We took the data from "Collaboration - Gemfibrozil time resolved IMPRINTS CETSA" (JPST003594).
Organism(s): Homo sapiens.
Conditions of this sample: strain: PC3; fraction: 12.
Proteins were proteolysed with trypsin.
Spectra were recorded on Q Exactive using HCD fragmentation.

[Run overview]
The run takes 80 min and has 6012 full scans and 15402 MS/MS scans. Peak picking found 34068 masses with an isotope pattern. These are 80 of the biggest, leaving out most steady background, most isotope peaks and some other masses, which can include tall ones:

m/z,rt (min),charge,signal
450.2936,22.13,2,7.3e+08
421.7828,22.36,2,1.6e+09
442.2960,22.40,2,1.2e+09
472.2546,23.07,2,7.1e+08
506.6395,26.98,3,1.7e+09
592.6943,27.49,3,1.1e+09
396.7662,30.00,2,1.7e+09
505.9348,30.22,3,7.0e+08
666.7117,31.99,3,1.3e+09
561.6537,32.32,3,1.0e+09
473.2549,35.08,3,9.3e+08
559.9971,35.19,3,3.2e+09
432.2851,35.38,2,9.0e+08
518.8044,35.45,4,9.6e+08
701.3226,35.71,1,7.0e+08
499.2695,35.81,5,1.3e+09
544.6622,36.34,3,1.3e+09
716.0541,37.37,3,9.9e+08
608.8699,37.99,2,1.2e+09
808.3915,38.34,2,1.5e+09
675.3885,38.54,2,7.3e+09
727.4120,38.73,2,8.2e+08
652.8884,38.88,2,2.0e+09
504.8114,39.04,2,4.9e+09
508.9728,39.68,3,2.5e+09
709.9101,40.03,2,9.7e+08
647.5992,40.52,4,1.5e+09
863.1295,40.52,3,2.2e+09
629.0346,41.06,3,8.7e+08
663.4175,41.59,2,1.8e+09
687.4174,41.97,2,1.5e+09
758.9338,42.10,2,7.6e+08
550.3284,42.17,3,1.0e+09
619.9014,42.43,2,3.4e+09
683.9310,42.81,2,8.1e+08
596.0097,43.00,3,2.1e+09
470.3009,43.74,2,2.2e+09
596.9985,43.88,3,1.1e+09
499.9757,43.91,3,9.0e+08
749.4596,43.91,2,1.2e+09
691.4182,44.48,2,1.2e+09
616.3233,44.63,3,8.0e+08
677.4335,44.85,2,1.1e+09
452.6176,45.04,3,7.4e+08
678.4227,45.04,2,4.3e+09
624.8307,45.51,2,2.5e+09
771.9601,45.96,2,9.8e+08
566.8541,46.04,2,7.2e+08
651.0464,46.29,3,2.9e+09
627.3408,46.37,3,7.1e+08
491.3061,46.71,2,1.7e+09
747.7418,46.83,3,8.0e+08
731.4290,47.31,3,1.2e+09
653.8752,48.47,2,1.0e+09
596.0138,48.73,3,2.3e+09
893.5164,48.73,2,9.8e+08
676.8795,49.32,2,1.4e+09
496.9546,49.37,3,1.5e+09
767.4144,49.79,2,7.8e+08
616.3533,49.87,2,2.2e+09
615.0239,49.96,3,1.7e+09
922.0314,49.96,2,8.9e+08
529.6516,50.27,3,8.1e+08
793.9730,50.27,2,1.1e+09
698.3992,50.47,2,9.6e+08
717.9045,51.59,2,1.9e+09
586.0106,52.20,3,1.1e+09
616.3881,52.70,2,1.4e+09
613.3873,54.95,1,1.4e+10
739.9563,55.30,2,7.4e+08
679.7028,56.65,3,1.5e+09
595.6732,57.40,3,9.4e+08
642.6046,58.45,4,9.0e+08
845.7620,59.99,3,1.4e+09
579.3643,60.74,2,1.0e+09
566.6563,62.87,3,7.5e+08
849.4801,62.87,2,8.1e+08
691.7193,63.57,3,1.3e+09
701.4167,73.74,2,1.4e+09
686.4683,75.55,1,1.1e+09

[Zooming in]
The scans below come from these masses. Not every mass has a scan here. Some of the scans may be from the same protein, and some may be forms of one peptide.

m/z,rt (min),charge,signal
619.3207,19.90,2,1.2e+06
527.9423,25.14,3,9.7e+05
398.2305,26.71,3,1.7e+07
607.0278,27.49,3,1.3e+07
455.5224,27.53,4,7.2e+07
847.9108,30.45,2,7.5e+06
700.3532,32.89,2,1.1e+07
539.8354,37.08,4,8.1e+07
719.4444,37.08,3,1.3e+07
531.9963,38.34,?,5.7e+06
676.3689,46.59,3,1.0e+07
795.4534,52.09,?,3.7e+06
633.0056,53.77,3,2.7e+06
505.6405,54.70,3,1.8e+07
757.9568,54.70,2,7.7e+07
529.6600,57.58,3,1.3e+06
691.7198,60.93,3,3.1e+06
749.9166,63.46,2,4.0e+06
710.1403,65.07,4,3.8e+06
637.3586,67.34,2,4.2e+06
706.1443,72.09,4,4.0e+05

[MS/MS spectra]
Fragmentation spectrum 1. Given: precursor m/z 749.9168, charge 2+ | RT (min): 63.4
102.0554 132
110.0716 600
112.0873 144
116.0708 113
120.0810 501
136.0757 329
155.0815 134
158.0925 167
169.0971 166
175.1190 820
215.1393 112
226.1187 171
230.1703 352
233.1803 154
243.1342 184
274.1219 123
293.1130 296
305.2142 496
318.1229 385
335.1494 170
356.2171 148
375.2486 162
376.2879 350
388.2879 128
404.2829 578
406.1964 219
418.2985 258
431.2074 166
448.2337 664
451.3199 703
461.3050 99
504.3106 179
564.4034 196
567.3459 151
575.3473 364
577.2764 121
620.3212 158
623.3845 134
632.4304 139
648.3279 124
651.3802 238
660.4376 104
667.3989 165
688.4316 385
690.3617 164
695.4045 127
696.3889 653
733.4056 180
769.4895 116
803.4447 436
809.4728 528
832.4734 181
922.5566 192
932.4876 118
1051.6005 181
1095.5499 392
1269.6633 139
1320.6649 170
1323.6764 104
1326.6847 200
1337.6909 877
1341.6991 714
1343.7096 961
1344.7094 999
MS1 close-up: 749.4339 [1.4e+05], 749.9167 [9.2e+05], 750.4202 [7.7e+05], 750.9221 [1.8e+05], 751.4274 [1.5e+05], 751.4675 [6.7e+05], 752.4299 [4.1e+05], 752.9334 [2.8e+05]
Assignment: [TMTpro]-VYEILELC[Carbamidomethyl]R (almost certain, 99%)
Labelled peaks:
102.06,Imm-E
112.09,Imm-R-NH3
136.08,Imm-Y
158.09,y1-NH3
175.12,y1
305.21,cleaved tag
318.12,y2-NH3
335.15,y2
356.22,internal EIL
376.29,a1
404.28,b1
406.20,internal YEI
431.21,y3-NH3
448.23,y3
567.35,b2
577.28,y4
690.36,y5
696.39,b3
803.44,y6
809.47,b4
922.56,b5
932.49,y7
1051.60,b6
1095.55,y8

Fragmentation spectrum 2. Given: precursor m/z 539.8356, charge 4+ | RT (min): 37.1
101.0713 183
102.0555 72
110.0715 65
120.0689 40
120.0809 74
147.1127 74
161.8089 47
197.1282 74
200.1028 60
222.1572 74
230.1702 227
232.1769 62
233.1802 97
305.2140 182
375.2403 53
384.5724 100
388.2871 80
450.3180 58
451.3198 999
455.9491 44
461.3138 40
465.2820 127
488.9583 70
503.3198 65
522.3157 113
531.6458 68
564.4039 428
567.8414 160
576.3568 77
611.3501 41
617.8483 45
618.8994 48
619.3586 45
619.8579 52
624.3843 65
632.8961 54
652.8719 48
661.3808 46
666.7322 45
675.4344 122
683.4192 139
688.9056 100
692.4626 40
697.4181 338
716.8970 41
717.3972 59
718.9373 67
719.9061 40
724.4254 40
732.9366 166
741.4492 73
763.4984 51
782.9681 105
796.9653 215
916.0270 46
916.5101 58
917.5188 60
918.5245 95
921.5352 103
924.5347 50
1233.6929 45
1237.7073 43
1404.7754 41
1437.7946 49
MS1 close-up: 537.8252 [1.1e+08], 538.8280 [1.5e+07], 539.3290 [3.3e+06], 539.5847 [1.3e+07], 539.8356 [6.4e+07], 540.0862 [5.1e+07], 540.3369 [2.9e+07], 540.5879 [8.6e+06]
Assignment: [TMTpro]-RK[TMTpro]EEIEAQIK[TMTpro] (almost certain, 99%)
Labelled peaks:
101.07,Imm-Q
102.06,Imm-E
200.10,internal AQ
305.21,cleaved tag
384.57,b4+++
451.32,y1
461.31,b1
465.28,b6+++
488.96,b7+++
503.32,y6++
531.65,b8+++
564.40,y2
567.84,y7++
576.36,b4++
624.38,b5-NH3++
632.90,b5++
675.43,y3-NH3
688.91,b6-NH3++
692.46,y3
697.42,b6++
724.43,b7-NH3++
732.94,b7++
763.50,y4
796.97,b8++

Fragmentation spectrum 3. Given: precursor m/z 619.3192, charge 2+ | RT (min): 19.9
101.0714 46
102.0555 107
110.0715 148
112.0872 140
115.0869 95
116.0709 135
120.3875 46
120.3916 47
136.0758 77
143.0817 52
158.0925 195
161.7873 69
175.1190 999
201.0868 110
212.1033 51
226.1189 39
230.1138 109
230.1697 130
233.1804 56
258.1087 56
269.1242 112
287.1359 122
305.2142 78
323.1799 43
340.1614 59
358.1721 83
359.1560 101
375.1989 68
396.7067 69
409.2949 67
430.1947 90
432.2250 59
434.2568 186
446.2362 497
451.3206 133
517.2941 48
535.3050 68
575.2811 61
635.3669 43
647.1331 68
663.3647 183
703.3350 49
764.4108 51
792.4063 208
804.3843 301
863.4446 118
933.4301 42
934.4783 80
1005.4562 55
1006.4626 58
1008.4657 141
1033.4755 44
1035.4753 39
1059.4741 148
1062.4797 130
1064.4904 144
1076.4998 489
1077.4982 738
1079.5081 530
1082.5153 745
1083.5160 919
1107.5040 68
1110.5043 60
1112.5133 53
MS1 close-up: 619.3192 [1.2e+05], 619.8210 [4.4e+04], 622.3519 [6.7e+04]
Assignment: [TMTpro]-ETQEAAER (almost certain, 99%)
Labelled peaks:
101.07,Imm-Q
102.06,Imm-E
112.09,Imm-R-NH3
158.09,y1-NH3
175.12,y1
287.14,y2-NH3
305.21,cleaved tag
358.17,y3-NH3
359.16,internal TQE
375.20,y3
430.19,internal TQEA
434.26,b1
446.24,y4
517.29,b2-H2O
535.31,b2
575.28,y5
635.37,a3
663.36,b3
703.34,y6
764.41,a4
792.41,b4
804.38,y7
863.44,b5
934.48,b6

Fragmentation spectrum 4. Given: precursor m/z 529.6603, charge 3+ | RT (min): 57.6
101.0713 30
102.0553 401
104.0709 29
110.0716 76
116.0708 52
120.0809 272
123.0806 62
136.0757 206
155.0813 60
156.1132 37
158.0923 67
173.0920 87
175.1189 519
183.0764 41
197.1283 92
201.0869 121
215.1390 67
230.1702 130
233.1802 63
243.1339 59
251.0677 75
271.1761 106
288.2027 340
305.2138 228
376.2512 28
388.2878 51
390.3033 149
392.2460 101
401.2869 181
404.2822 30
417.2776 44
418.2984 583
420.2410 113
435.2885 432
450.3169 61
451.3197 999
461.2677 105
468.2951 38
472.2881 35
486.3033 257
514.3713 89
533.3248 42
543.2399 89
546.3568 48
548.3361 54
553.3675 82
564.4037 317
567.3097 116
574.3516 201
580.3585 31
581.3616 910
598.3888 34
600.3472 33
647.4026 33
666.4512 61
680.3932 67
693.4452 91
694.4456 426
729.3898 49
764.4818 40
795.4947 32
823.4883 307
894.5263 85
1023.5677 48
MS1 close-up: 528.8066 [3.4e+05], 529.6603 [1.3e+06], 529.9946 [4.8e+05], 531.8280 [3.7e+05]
Assignment: [TMTpro]-LYIEAEIK[TMTpro] (almost certain, 99%)
Labelled peaks:
102.06,Imm-E
136.08,Imm-Y
173.09,internal EA-CO
183.08,internal EA-H2O
201.09,internal EA
215.14,internal IE-CO
243.13,internal IE
305.21,cleaved tag
390.30,a1
418.30,b1
451.32,y1
553.37,a2
564.40,y2
581.36,b2
666.45,a3
693.45,y3
694.45,b3
764.48,y4
795.49,a4
823.49,b4
894.53,b5
1023.57,b6

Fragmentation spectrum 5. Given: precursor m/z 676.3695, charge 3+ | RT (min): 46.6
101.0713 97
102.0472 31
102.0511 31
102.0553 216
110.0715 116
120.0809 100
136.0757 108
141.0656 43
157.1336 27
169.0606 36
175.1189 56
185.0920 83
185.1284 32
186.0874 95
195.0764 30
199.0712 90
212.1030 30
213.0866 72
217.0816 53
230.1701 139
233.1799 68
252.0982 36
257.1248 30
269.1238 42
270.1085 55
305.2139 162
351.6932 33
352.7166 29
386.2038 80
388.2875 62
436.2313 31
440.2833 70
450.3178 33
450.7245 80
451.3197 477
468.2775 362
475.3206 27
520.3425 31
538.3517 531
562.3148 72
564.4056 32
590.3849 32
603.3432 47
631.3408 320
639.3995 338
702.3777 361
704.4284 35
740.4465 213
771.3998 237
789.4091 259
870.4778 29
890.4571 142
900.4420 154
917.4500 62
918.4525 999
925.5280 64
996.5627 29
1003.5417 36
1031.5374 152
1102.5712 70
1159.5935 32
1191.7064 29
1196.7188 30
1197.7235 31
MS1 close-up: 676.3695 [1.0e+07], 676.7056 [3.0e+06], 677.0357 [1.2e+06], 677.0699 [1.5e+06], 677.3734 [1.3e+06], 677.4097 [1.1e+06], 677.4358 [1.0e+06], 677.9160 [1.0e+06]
Assignment: [TMTpro]-YYASEIAGQTTSK[TMTpro] (almost certain, 99%)
Labelled peaks:
101.07,Imm-Q
102.06,Imm-E
136.08,Imm-Y
157.13,internal IA-CO
185.13,internal IA
186.09,internal GQ
199.07,internal SE-H2O
217.08,internal SE
257.12,internal AGQ
305.21,cleaved tag
440.28,a1
451.32,y1
468.28,b1
520.34,y2-H2O
538.35,y2
603.34,a2
631.34,b2
639.40,y3
702.38,b3
740.45,y4
771.40,b4-H2O
789.41,b4
890.46,a5
900.44,b5-H2O
918.45,b5
925.53,y6
996.56,y7
1003.54,a6
1031.54,b6
1102.57,b7
1159.59,b8

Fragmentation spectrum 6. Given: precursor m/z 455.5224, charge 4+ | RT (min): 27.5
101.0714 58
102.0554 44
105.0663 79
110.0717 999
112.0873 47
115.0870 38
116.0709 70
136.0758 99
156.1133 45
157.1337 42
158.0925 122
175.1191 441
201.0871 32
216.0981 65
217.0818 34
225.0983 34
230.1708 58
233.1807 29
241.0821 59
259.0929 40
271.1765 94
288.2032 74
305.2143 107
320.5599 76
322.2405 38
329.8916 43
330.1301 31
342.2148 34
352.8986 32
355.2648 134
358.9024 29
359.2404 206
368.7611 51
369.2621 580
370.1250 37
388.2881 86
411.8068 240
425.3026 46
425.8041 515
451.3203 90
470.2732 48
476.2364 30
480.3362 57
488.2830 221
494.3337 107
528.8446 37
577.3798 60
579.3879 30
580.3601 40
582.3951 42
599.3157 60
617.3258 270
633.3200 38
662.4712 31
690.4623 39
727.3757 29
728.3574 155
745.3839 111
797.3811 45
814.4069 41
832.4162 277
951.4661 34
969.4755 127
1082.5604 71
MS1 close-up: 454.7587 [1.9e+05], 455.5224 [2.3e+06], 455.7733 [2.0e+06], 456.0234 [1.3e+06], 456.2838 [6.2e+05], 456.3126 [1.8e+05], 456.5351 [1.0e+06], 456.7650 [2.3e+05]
Assignment: [TMTpro]-K[TMTpro]IHSQEEALR (almost certain, 99%)
Labelled peaks:
101.07,Imm-Q
102.06,Imm-E
110.07,Imm-H
112.09,Imm-R-NH3
158.09,y1-NH3
175.12,y1
201.09,internal EA
216.10,internal SQ
225.10,internal HS
241.08,internal EE-H2O
259.09,internal EE
271.18,y2-NH3
288.20,y2
305.21,cleaved tag
329.89,b3+++
330.13,internal EEA
342.21,y3-NH3
358.90,b4+++
359.24,y3
369.26,b1++
425.80,b2++
470.27,y4-H2O
476.24,y8-H2O++
488.28,y4
494.33,b3++
528.84,b4-H2O++
599.32,y5-H2O
617.33,y5
727.38,y6-H2O
728.36,y6-NH3
745.38,y6
814.41,y7-H2O
832.42,y7
951.47,y8-H2O
969.48,y8
1082.56,y9

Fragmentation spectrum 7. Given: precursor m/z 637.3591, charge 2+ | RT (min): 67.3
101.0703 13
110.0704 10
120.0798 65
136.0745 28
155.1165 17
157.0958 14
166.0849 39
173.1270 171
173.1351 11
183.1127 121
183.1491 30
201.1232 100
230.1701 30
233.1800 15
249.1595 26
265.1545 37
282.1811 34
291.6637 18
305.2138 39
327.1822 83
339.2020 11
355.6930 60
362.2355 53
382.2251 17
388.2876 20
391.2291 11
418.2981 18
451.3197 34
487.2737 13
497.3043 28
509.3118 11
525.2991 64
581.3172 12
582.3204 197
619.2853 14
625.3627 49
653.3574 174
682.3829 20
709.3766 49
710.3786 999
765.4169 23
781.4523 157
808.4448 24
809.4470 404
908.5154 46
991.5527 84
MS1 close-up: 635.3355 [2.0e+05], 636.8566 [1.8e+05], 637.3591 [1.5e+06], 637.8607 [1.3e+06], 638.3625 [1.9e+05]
Assignment: [TMTpro]-GYGAGVVTVF (almost certain, 99%)
Labelled peaks:
120.08,Imm-F
136.07,Imm-Y
157.10,internal GV
166.08,y1
173.13,internal VT-CO
183.11,internal VT-H2O
201.12,internal VT
265.15,y2
305.21,cleaved tag
362.24,b1
497.30,a2
525.30,b2
582.32,b3
625.36,a4
653.36,b4
682.38,a5
710.38,b5
781.45,a6
809.45,b6
908.52,b7
991.55,b8-H2O

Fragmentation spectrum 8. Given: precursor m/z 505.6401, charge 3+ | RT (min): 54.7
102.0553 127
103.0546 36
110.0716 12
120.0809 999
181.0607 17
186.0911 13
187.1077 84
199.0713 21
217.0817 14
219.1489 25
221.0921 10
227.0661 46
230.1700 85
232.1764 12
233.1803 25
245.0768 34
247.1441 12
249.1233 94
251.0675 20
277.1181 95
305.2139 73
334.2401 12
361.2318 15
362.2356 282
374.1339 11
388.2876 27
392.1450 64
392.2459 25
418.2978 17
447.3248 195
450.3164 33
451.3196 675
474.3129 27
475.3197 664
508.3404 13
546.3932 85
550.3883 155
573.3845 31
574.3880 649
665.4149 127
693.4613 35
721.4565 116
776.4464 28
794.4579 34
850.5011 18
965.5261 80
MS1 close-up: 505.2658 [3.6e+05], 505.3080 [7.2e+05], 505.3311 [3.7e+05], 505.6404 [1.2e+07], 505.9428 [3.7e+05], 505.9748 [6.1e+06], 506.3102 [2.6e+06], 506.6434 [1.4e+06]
Assignment: [TMTpro]-GIVFEDVK[TMTpro] (almost certain, 99%)
Labelled peaks:
102.06,Imm-E
120.08,Imm-F
217.08,internal ED-CO
219.15,internal VF-CO
227.07,internal ED-H2O
245.08,internal ED
247.14,internal VF
249.12,internal FE-CO
277.12,internal FE
305.21,cleaved tag
334.24,a1
362.24,b1
374.13,internal FED-H2O
392.15,internal FED
447.32,a2
451.32,y1
475.32,b2
546.39,a3
550.39,y2
574.39,b3
665.41,y3
693.46,a4
721.46,b4
776.45,y4-H2O
794.46,y4
850.50,b5
965.53,b6

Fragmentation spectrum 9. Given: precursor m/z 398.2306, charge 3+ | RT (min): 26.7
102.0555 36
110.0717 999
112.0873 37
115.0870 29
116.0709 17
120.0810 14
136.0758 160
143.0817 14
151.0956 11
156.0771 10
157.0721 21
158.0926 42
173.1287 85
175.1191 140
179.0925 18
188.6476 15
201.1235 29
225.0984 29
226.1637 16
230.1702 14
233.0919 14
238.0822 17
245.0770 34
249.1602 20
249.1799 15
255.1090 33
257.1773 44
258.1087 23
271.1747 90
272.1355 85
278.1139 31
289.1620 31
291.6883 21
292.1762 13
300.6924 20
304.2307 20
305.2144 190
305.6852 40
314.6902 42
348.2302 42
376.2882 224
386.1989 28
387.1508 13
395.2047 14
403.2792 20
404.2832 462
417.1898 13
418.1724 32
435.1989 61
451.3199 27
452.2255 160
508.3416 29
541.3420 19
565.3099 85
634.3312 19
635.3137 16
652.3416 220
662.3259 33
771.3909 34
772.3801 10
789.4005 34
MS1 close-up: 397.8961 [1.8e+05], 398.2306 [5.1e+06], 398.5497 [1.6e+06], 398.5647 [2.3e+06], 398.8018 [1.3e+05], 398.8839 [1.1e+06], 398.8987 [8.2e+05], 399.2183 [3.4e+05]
Assignment: [TMTpro]-VHSIYNR (almost certain, 99%)
Labelled peaks:
110.07,Imm-H
112.09,Imm-R-NH3
136.08,Imm-Y
158.09,y1-NH3
173.13,internal SI-CO
175.12,y1
201.12,internal SI
225.10,internal HS
271.17,b2++
272.14,y2-NH3
278.11,internal YN
289.16,y2
305.21,cleaved tag
305.69,b3-H2O++
314.69,b3++
376.29,a1
386.20,y6-H2O++
395.20,y6++
404.28,b1
435.20,y3-NH3
452.23,y3
541.34,b2
565.31,y4
634.33,y5-H2O
635.31,y5-NH3
652.34,y5
771.39,y6-H2O
772.38,y6-NH3
789.40,y6

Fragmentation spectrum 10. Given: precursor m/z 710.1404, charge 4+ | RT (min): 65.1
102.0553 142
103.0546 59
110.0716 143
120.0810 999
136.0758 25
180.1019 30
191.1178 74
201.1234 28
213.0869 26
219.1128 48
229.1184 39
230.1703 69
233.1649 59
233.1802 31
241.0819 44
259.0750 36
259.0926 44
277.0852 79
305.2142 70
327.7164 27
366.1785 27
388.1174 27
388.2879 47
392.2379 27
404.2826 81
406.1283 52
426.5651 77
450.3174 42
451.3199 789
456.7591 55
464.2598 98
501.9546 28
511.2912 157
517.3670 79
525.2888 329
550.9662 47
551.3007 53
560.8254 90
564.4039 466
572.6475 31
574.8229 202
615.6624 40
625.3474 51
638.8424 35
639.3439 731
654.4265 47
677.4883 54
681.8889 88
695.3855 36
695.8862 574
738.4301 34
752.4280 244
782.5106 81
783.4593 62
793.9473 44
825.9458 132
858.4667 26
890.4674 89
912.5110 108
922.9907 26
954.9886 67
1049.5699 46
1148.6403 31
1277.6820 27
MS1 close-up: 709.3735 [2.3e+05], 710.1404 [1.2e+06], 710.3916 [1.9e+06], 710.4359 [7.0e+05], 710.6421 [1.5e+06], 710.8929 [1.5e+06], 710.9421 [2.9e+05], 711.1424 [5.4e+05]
Assignment: [TMTpro]-VLHEEHVELLM[Oxidation]EEFAFLK[TMTpro] (almost certain, 99%)
Labelled peaks:
102.06,Imm-E
110.07,Imm-H
120.08,Imm-F
191.12,internal FA-CO
201.12,internal VE-CO
219.11,internal FA
229.12,internal VE
241.08,internal EE-H2O
259.08,internal M[Oxidation]E-H2O
259.09,internal EE
277.09,internal M[Oxidation]E
305.21,cleaved tag
327.72,b3++
366.18,internal EHV
388.12,internal M[Oxidation]EE-H2O
392.24,b4++
404.28,b1
406.13,internal M[Oxidation]EE
426.57,b8+++
451.32,y1
456.76,b5++
464.26,b9+++
501.95,b10+++
517.37,b2
525.29,b6++
550.97,b11+++
551.30,b11+++ 13C
564.40,y2
574.82,b7++
639.34,b8++
654.43,b3
695.89,b9++
752.43,b10++
782.51,y4
825.95,b11++
890.47,b12++
912.51,b5
954.99,b13++
1049.57,b6
1148.64,b7
1277.68,b8

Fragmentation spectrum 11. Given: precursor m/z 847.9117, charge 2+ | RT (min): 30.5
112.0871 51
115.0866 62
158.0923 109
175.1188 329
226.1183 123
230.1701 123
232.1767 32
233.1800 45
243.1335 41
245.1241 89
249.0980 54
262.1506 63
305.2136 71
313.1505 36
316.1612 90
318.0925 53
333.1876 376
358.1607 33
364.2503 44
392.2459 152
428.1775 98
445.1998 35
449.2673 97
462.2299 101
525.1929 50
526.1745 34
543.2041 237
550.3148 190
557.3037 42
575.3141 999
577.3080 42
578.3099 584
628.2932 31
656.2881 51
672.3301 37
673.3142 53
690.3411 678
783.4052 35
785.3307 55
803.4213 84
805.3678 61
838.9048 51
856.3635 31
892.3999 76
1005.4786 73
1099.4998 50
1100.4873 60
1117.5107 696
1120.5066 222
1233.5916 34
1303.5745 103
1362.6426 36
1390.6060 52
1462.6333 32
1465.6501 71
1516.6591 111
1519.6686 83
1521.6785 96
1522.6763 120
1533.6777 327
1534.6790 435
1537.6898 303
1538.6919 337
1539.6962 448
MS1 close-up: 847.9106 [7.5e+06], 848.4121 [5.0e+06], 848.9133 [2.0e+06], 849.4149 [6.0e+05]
Assignment: [TMTpro]-SGEPQSDDIEASR (almost certain, 99%)
Labelled peaks:
112.09,Imm-R-NH3
158.09,y1-NH3
175.12,y1
226.12,internal PQ
243.13,internal IE
245.12,y2-NH3
262.15,y2
305.21,cleaved tag
313.15,internal PQS
316.16,y3-NH3
318.09,internal SDD
333.19,y3
358.16,internal DIE
364.25,a1
392.25,b1
428.18,internal PQSD
445.20,y4-NH3
449.27,b2
462.23,y4
543.20,internal PQSDD
550.31,a3
557.30,y5-H2O
575.31,y5
578.31,b3
656.29,internal PQSDDI
672.33,y6-H2O
673.31,y6-NH3
690.34,y6
803.42,b5
805.37,y7
838.90,p-H2O++
892.40,y8
1005.48,b7
1099.50,y10-H2O
1100.49,y10-NH3
1117.51,y10
1120.51,b8
1233.59,b9
1303.57,y12
1362.64,b10

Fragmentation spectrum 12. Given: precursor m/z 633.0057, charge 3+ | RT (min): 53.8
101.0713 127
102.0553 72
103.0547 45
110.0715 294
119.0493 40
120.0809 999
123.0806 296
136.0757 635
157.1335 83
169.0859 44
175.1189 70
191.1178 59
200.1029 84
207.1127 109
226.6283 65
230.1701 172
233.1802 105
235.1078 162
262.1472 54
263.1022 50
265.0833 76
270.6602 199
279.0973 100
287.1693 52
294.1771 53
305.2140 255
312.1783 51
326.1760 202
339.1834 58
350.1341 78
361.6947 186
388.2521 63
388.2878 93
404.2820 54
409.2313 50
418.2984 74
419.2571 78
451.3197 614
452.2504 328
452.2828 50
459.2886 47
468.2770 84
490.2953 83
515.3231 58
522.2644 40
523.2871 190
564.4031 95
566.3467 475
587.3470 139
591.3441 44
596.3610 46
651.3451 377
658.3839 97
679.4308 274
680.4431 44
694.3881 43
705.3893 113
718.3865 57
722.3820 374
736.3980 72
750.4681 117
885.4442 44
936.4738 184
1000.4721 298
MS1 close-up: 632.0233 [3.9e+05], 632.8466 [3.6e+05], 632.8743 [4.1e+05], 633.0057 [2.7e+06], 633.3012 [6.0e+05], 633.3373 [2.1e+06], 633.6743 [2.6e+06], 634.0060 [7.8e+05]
Assignment: [TMTpro]-M[Oxidation]AQAYDFALDK[TMTpro] (almost certain, 99%)
Labelled peaks:
101.07,Imm-Q
120.08,Imm-F
136.08,Imm-Y
200.10,internal AQ
207.11,internal AY-CO
235.11,internal AY
263.10,internal DF
279.10,internal YD
305.21,cleaved tag
350.13,internal AYD
451.32,y1
452.25,b1
459.29,b2-CH4SO
523.29,b2
566.35,y2
587.35,b3-CH4SO
651.35,b3
658.38,b4-CH4SO
679.43,y3
694.39,a4
722.38,b4
750.47,y4
885.44,b5
936.47,b6-CH4SO
1000.47,b6

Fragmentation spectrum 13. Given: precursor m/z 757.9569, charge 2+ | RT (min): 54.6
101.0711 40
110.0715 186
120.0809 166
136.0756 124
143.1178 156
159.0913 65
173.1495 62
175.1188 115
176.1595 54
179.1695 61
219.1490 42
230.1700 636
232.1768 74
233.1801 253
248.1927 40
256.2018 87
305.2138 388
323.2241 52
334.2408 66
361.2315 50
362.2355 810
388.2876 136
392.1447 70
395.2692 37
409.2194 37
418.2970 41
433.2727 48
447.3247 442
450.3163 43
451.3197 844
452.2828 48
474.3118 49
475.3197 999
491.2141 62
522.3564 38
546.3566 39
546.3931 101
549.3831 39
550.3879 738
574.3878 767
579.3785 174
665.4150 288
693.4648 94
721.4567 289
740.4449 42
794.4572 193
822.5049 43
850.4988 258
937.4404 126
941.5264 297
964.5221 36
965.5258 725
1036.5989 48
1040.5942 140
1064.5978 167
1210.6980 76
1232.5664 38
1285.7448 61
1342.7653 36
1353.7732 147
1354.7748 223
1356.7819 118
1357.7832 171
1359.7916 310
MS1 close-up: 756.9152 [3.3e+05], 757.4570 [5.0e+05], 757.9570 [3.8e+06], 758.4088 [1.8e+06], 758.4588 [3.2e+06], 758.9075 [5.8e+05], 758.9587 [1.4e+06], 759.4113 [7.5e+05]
The same neutral mass as scan 8, in a different charge state and at about the same time. Shared peaks include that scan's b3, b4, b5, b6, y1, y2, y3 and y4.
Assignment: [TMTpro]-GIVFEDVK[TMTpro] (almost certain, 99%)
Labelled peaks:
120.08,Imm-F
305.21,cleaved tag
334.24,a1
362.24,b1
392.14,internal FED
447.32,a2
451.32,y1
475.32,b2
491.21,internal VFED
546.39,a3
550.39,y2
574.39,b3
665.42,y3
693.46,a4
721.46,b4
794.46,y4
822.50,a5
850.50,b5
941.53,y5
965.53,b6
1036.60,a7
1040.59,y6
1064.60,b7

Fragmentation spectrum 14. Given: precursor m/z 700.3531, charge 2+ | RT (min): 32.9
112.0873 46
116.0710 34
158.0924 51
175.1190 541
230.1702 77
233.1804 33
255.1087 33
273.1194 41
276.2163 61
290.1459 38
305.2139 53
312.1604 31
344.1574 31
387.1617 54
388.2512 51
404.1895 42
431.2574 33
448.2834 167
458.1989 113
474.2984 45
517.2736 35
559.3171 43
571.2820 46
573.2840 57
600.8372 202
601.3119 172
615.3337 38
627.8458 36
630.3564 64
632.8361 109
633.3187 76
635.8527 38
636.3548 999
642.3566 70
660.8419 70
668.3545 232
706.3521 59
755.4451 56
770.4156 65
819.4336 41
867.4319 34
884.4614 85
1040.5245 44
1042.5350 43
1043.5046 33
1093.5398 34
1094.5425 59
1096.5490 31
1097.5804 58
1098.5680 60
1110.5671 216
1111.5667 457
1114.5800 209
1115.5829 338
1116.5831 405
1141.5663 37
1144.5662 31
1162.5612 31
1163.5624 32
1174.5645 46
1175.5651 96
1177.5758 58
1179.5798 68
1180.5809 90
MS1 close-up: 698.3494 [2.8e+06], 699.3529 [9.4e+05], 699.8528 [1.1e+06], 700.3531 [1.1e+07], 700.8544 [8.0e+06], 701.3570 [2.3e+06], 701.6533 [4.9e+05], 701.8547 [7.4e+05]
Assignment: [TMTpro]-M[Oxidation]NGM[Oxidation]LLNDR (almost certain, 99%)
Labelled peaks:
112.09,Imm-R-NH3
158.09,y1-NH3
175.12,y1
273.12,y2-NH3
290.15,y2
305.21,cleaved tag
387.16,y3-NH3
404.19,y3
517.27,y4
559.32,b3-CH4SO
630.36,y5
668.35,p-CH4SO++
706.35,b4-CH4SO
770.42,y7-CH4SO
819.43,b5-CH4SO
884.46,y8-CH4SO
1093.54,b7-NH3
1110.57,b7

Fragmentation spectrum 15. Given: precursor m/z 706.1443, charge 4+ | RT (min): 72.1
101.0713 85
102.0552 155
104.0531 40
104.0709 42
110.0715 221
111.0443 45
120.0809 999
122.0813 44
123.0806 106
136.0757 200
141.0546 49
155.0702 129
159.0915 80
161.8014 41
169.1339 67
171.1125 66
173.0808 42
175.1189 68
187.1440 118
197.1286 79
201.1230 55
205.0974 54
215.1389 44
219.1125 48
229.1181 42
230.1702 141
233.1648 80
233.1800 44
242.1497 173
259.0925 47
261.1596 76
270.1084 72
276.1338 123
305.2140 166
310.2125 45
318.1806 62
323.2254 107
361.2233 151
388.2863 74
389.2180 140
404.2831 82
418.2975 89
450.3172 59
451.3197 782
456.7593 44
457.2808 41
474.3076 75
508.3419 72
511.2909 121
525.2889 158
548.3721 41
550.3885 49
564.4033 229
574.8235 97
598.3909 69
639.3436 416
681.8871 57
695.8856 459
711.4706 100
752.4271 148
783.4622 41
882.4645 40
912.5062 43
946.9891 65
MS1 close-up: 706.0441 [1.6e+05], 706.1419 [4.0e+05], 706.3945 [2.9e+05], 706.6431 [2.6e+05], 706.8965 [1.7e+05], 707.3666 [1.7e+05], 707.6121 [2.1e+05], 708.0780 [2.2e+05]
Relative to scan 10, this peptide measures about 15.98 Da lighter. Recurring here: that scan's b5++, b6++, b7++, b8++, b9++, b10++, y1 and y2. Moved by the same mass, divided by the ion's charge: that scan's b12++ to 882.46, b13++ to 946.99.
Assignment: [TMTpro]-VLHEEHVELLMEEFAFLK[TMTpro] (almost certain, 99%)
Labelled peaks:
102.06,Imm-E
104.05,Imm-M
110.07,Imm-H
120.08,Imm-F
201.12,internal VE-CO
219.11,internal FA
229.12,internal VE
233.16,internal FL-CO
259.09,internal EE
261.16,internal FL
305.21,cleaved tag
404.28,b1
451.32,y1
456.76,b5++
525.29,b6++
564.40,y2
574.82,b7++
639.34,b8++
695.89,b9++
711.47,y3
752.43,b10++
783.46,b4
882.46,b12++
912.51,b5
946.99,b13++

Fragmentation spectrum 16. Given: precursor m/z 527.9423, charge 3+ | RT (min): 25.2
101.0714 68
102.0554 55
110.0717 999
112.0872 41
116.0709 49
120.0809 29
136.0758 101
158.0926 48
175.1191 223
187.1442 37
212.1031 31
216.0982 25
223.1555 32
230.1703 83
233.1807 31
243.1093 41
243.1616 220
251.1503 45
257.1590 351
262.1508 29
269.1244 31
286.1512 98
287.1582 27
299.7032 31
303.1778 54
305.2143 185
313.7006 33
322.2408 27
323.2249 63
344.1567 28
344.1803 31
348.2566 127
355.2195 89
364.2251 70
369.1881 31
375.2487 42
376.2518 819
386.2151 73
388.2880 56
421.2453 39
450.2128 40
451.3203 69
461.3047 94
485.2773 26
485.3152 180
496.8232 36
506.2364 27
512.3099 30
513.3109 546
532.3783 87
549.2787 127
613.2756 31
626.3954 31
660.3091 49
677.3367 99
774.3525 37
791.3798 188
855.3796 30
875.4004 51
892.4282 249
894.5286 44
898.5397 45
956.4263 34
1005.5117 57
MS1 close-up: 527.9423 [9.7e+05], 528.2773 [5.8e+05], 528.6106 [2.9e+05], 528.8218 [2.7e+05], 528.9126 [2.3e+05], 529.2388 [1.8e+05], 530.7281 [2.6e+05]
Assignment: [TMTpro]-AHLTNQYM[Oxidation]QR (almost certain, 99%)
Labelled peaks:
101.07,Imm-Q
110.07,Imm-H
112.09,Imm-R-NH3
136.08,Imm-Y
158.09,y1-NH3
175.12,y1
216.10,internal TN
223.16,internal HL-CO
243.11,internal NQ
251.15,internal HL
257.16,b2++
286.15,y2-NH3
303.18,y2
305.21,cleaved tag
313.70,b3++
344.16,internal TNQ
348.26,a1
355.22,b4-H2O++
364.23,b4++
376.25,b1
386.22,y3-CH4SO
421.25,b5++
450.21,y3
485.28,b6++
485.32,a2
513.31,b2
549.28,y4-CH4SO
613.28,y4
626.40,b3
677.34,y5-CH4SO
791.38,y6-CH4SO
855.38,y6
892.43,y7-CH4SO
956.43,y7
1005.51,y8-CH4SO

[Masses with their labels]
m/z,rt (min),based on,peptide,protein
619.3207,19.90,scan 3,[TMTpro]-ETQEAAER,PABPC1
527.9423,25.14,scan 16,[TMTpro]-AHLTNQYM[Oxidation]QR,PABPC1 (or a close relative)
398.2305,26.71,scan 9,[TMTpro]-VHSIYNR,CSTF3
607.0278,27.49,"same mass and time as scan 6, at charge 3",[TMTpro]-K[TMTpro]IHSQEEALR,PDXK
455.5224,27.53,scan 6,[TMTpro]-K[TMTpro]IHSQEEALR,PDXK
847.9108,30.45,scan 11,[TMTpro]-SGEPQSDDIEASR,UBE3A
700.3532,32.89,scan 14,[TMTpro]-M[Oxidation]NGM[Oxidation]LLNDR,PABPC1 (or a close relative)
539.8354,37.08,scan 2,[TMTpro]-RK[TMTpro]EEIEAQIK[TMTpro],PSMD9
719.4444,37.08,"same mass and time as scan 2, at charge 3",[TMTpro]-RK[TMTpro]EEIEAQIK[TMTpro],PSMD9
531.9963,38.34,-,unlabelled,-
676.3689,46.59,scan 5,[TMTpro]-YYASEIAGQTTSK[TMTpro],ACADSB
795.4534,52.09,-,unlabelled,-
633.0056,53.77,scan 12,[TMTpro]-M[Oxidation]AQAYDFALDK[TMTpro],CSTF3
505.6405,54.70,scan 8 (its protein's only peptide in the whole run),[TMTpro]-GIVFEDVK[TMTpro],ACADM (rests on one peptide)
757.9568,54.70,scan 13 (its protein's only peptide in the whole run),[TMTpro]-GIVFEDVK[TMTpro],ACADM (rests on one peptide)
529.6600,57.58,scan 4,[TMTpro]-LYIEAEIK[TMTpro],CSTF3
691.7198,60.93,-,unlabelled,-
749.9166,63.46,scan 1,[TMTpro]-VYEILELC[Carbamidomethyl]R,UBE3A
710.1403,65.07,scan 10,[TMTpro]-VLHEEHVELLM[Oxidation]EEFAFLK[TMTpro],BLVRA
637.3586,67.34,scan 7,[TMTpro]-GYGAGVVTVF,ADPRS
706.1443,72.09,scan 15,[TMTpro]-VLHEEHVELLMEEFAFLK[TMTpro],BLVRA

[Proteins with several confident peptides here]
- Scans 1 and 11: 2 peptides of Ubiquitin-protein ligase E3A (UBE3A, Q05086). These scans cover residues 11-23 and 133-141 of its 875 residues.
- Scans 3, 14 and 16: 3 peptides of Polyadenylate-binding protein 1 (PABPC1, P11940). These scans cover residues 146-153, 158-166 and 376-385 of its 636 residues. 2 of the peptides could also come from a close relative.
- Scans 4, 9 and 12: 3 peptides of Cleavage stimulation factor subunit 3 (CSTF3, Q12996). These scans cover residues 70-77, 122-132 and 359-365 of its 717 residues.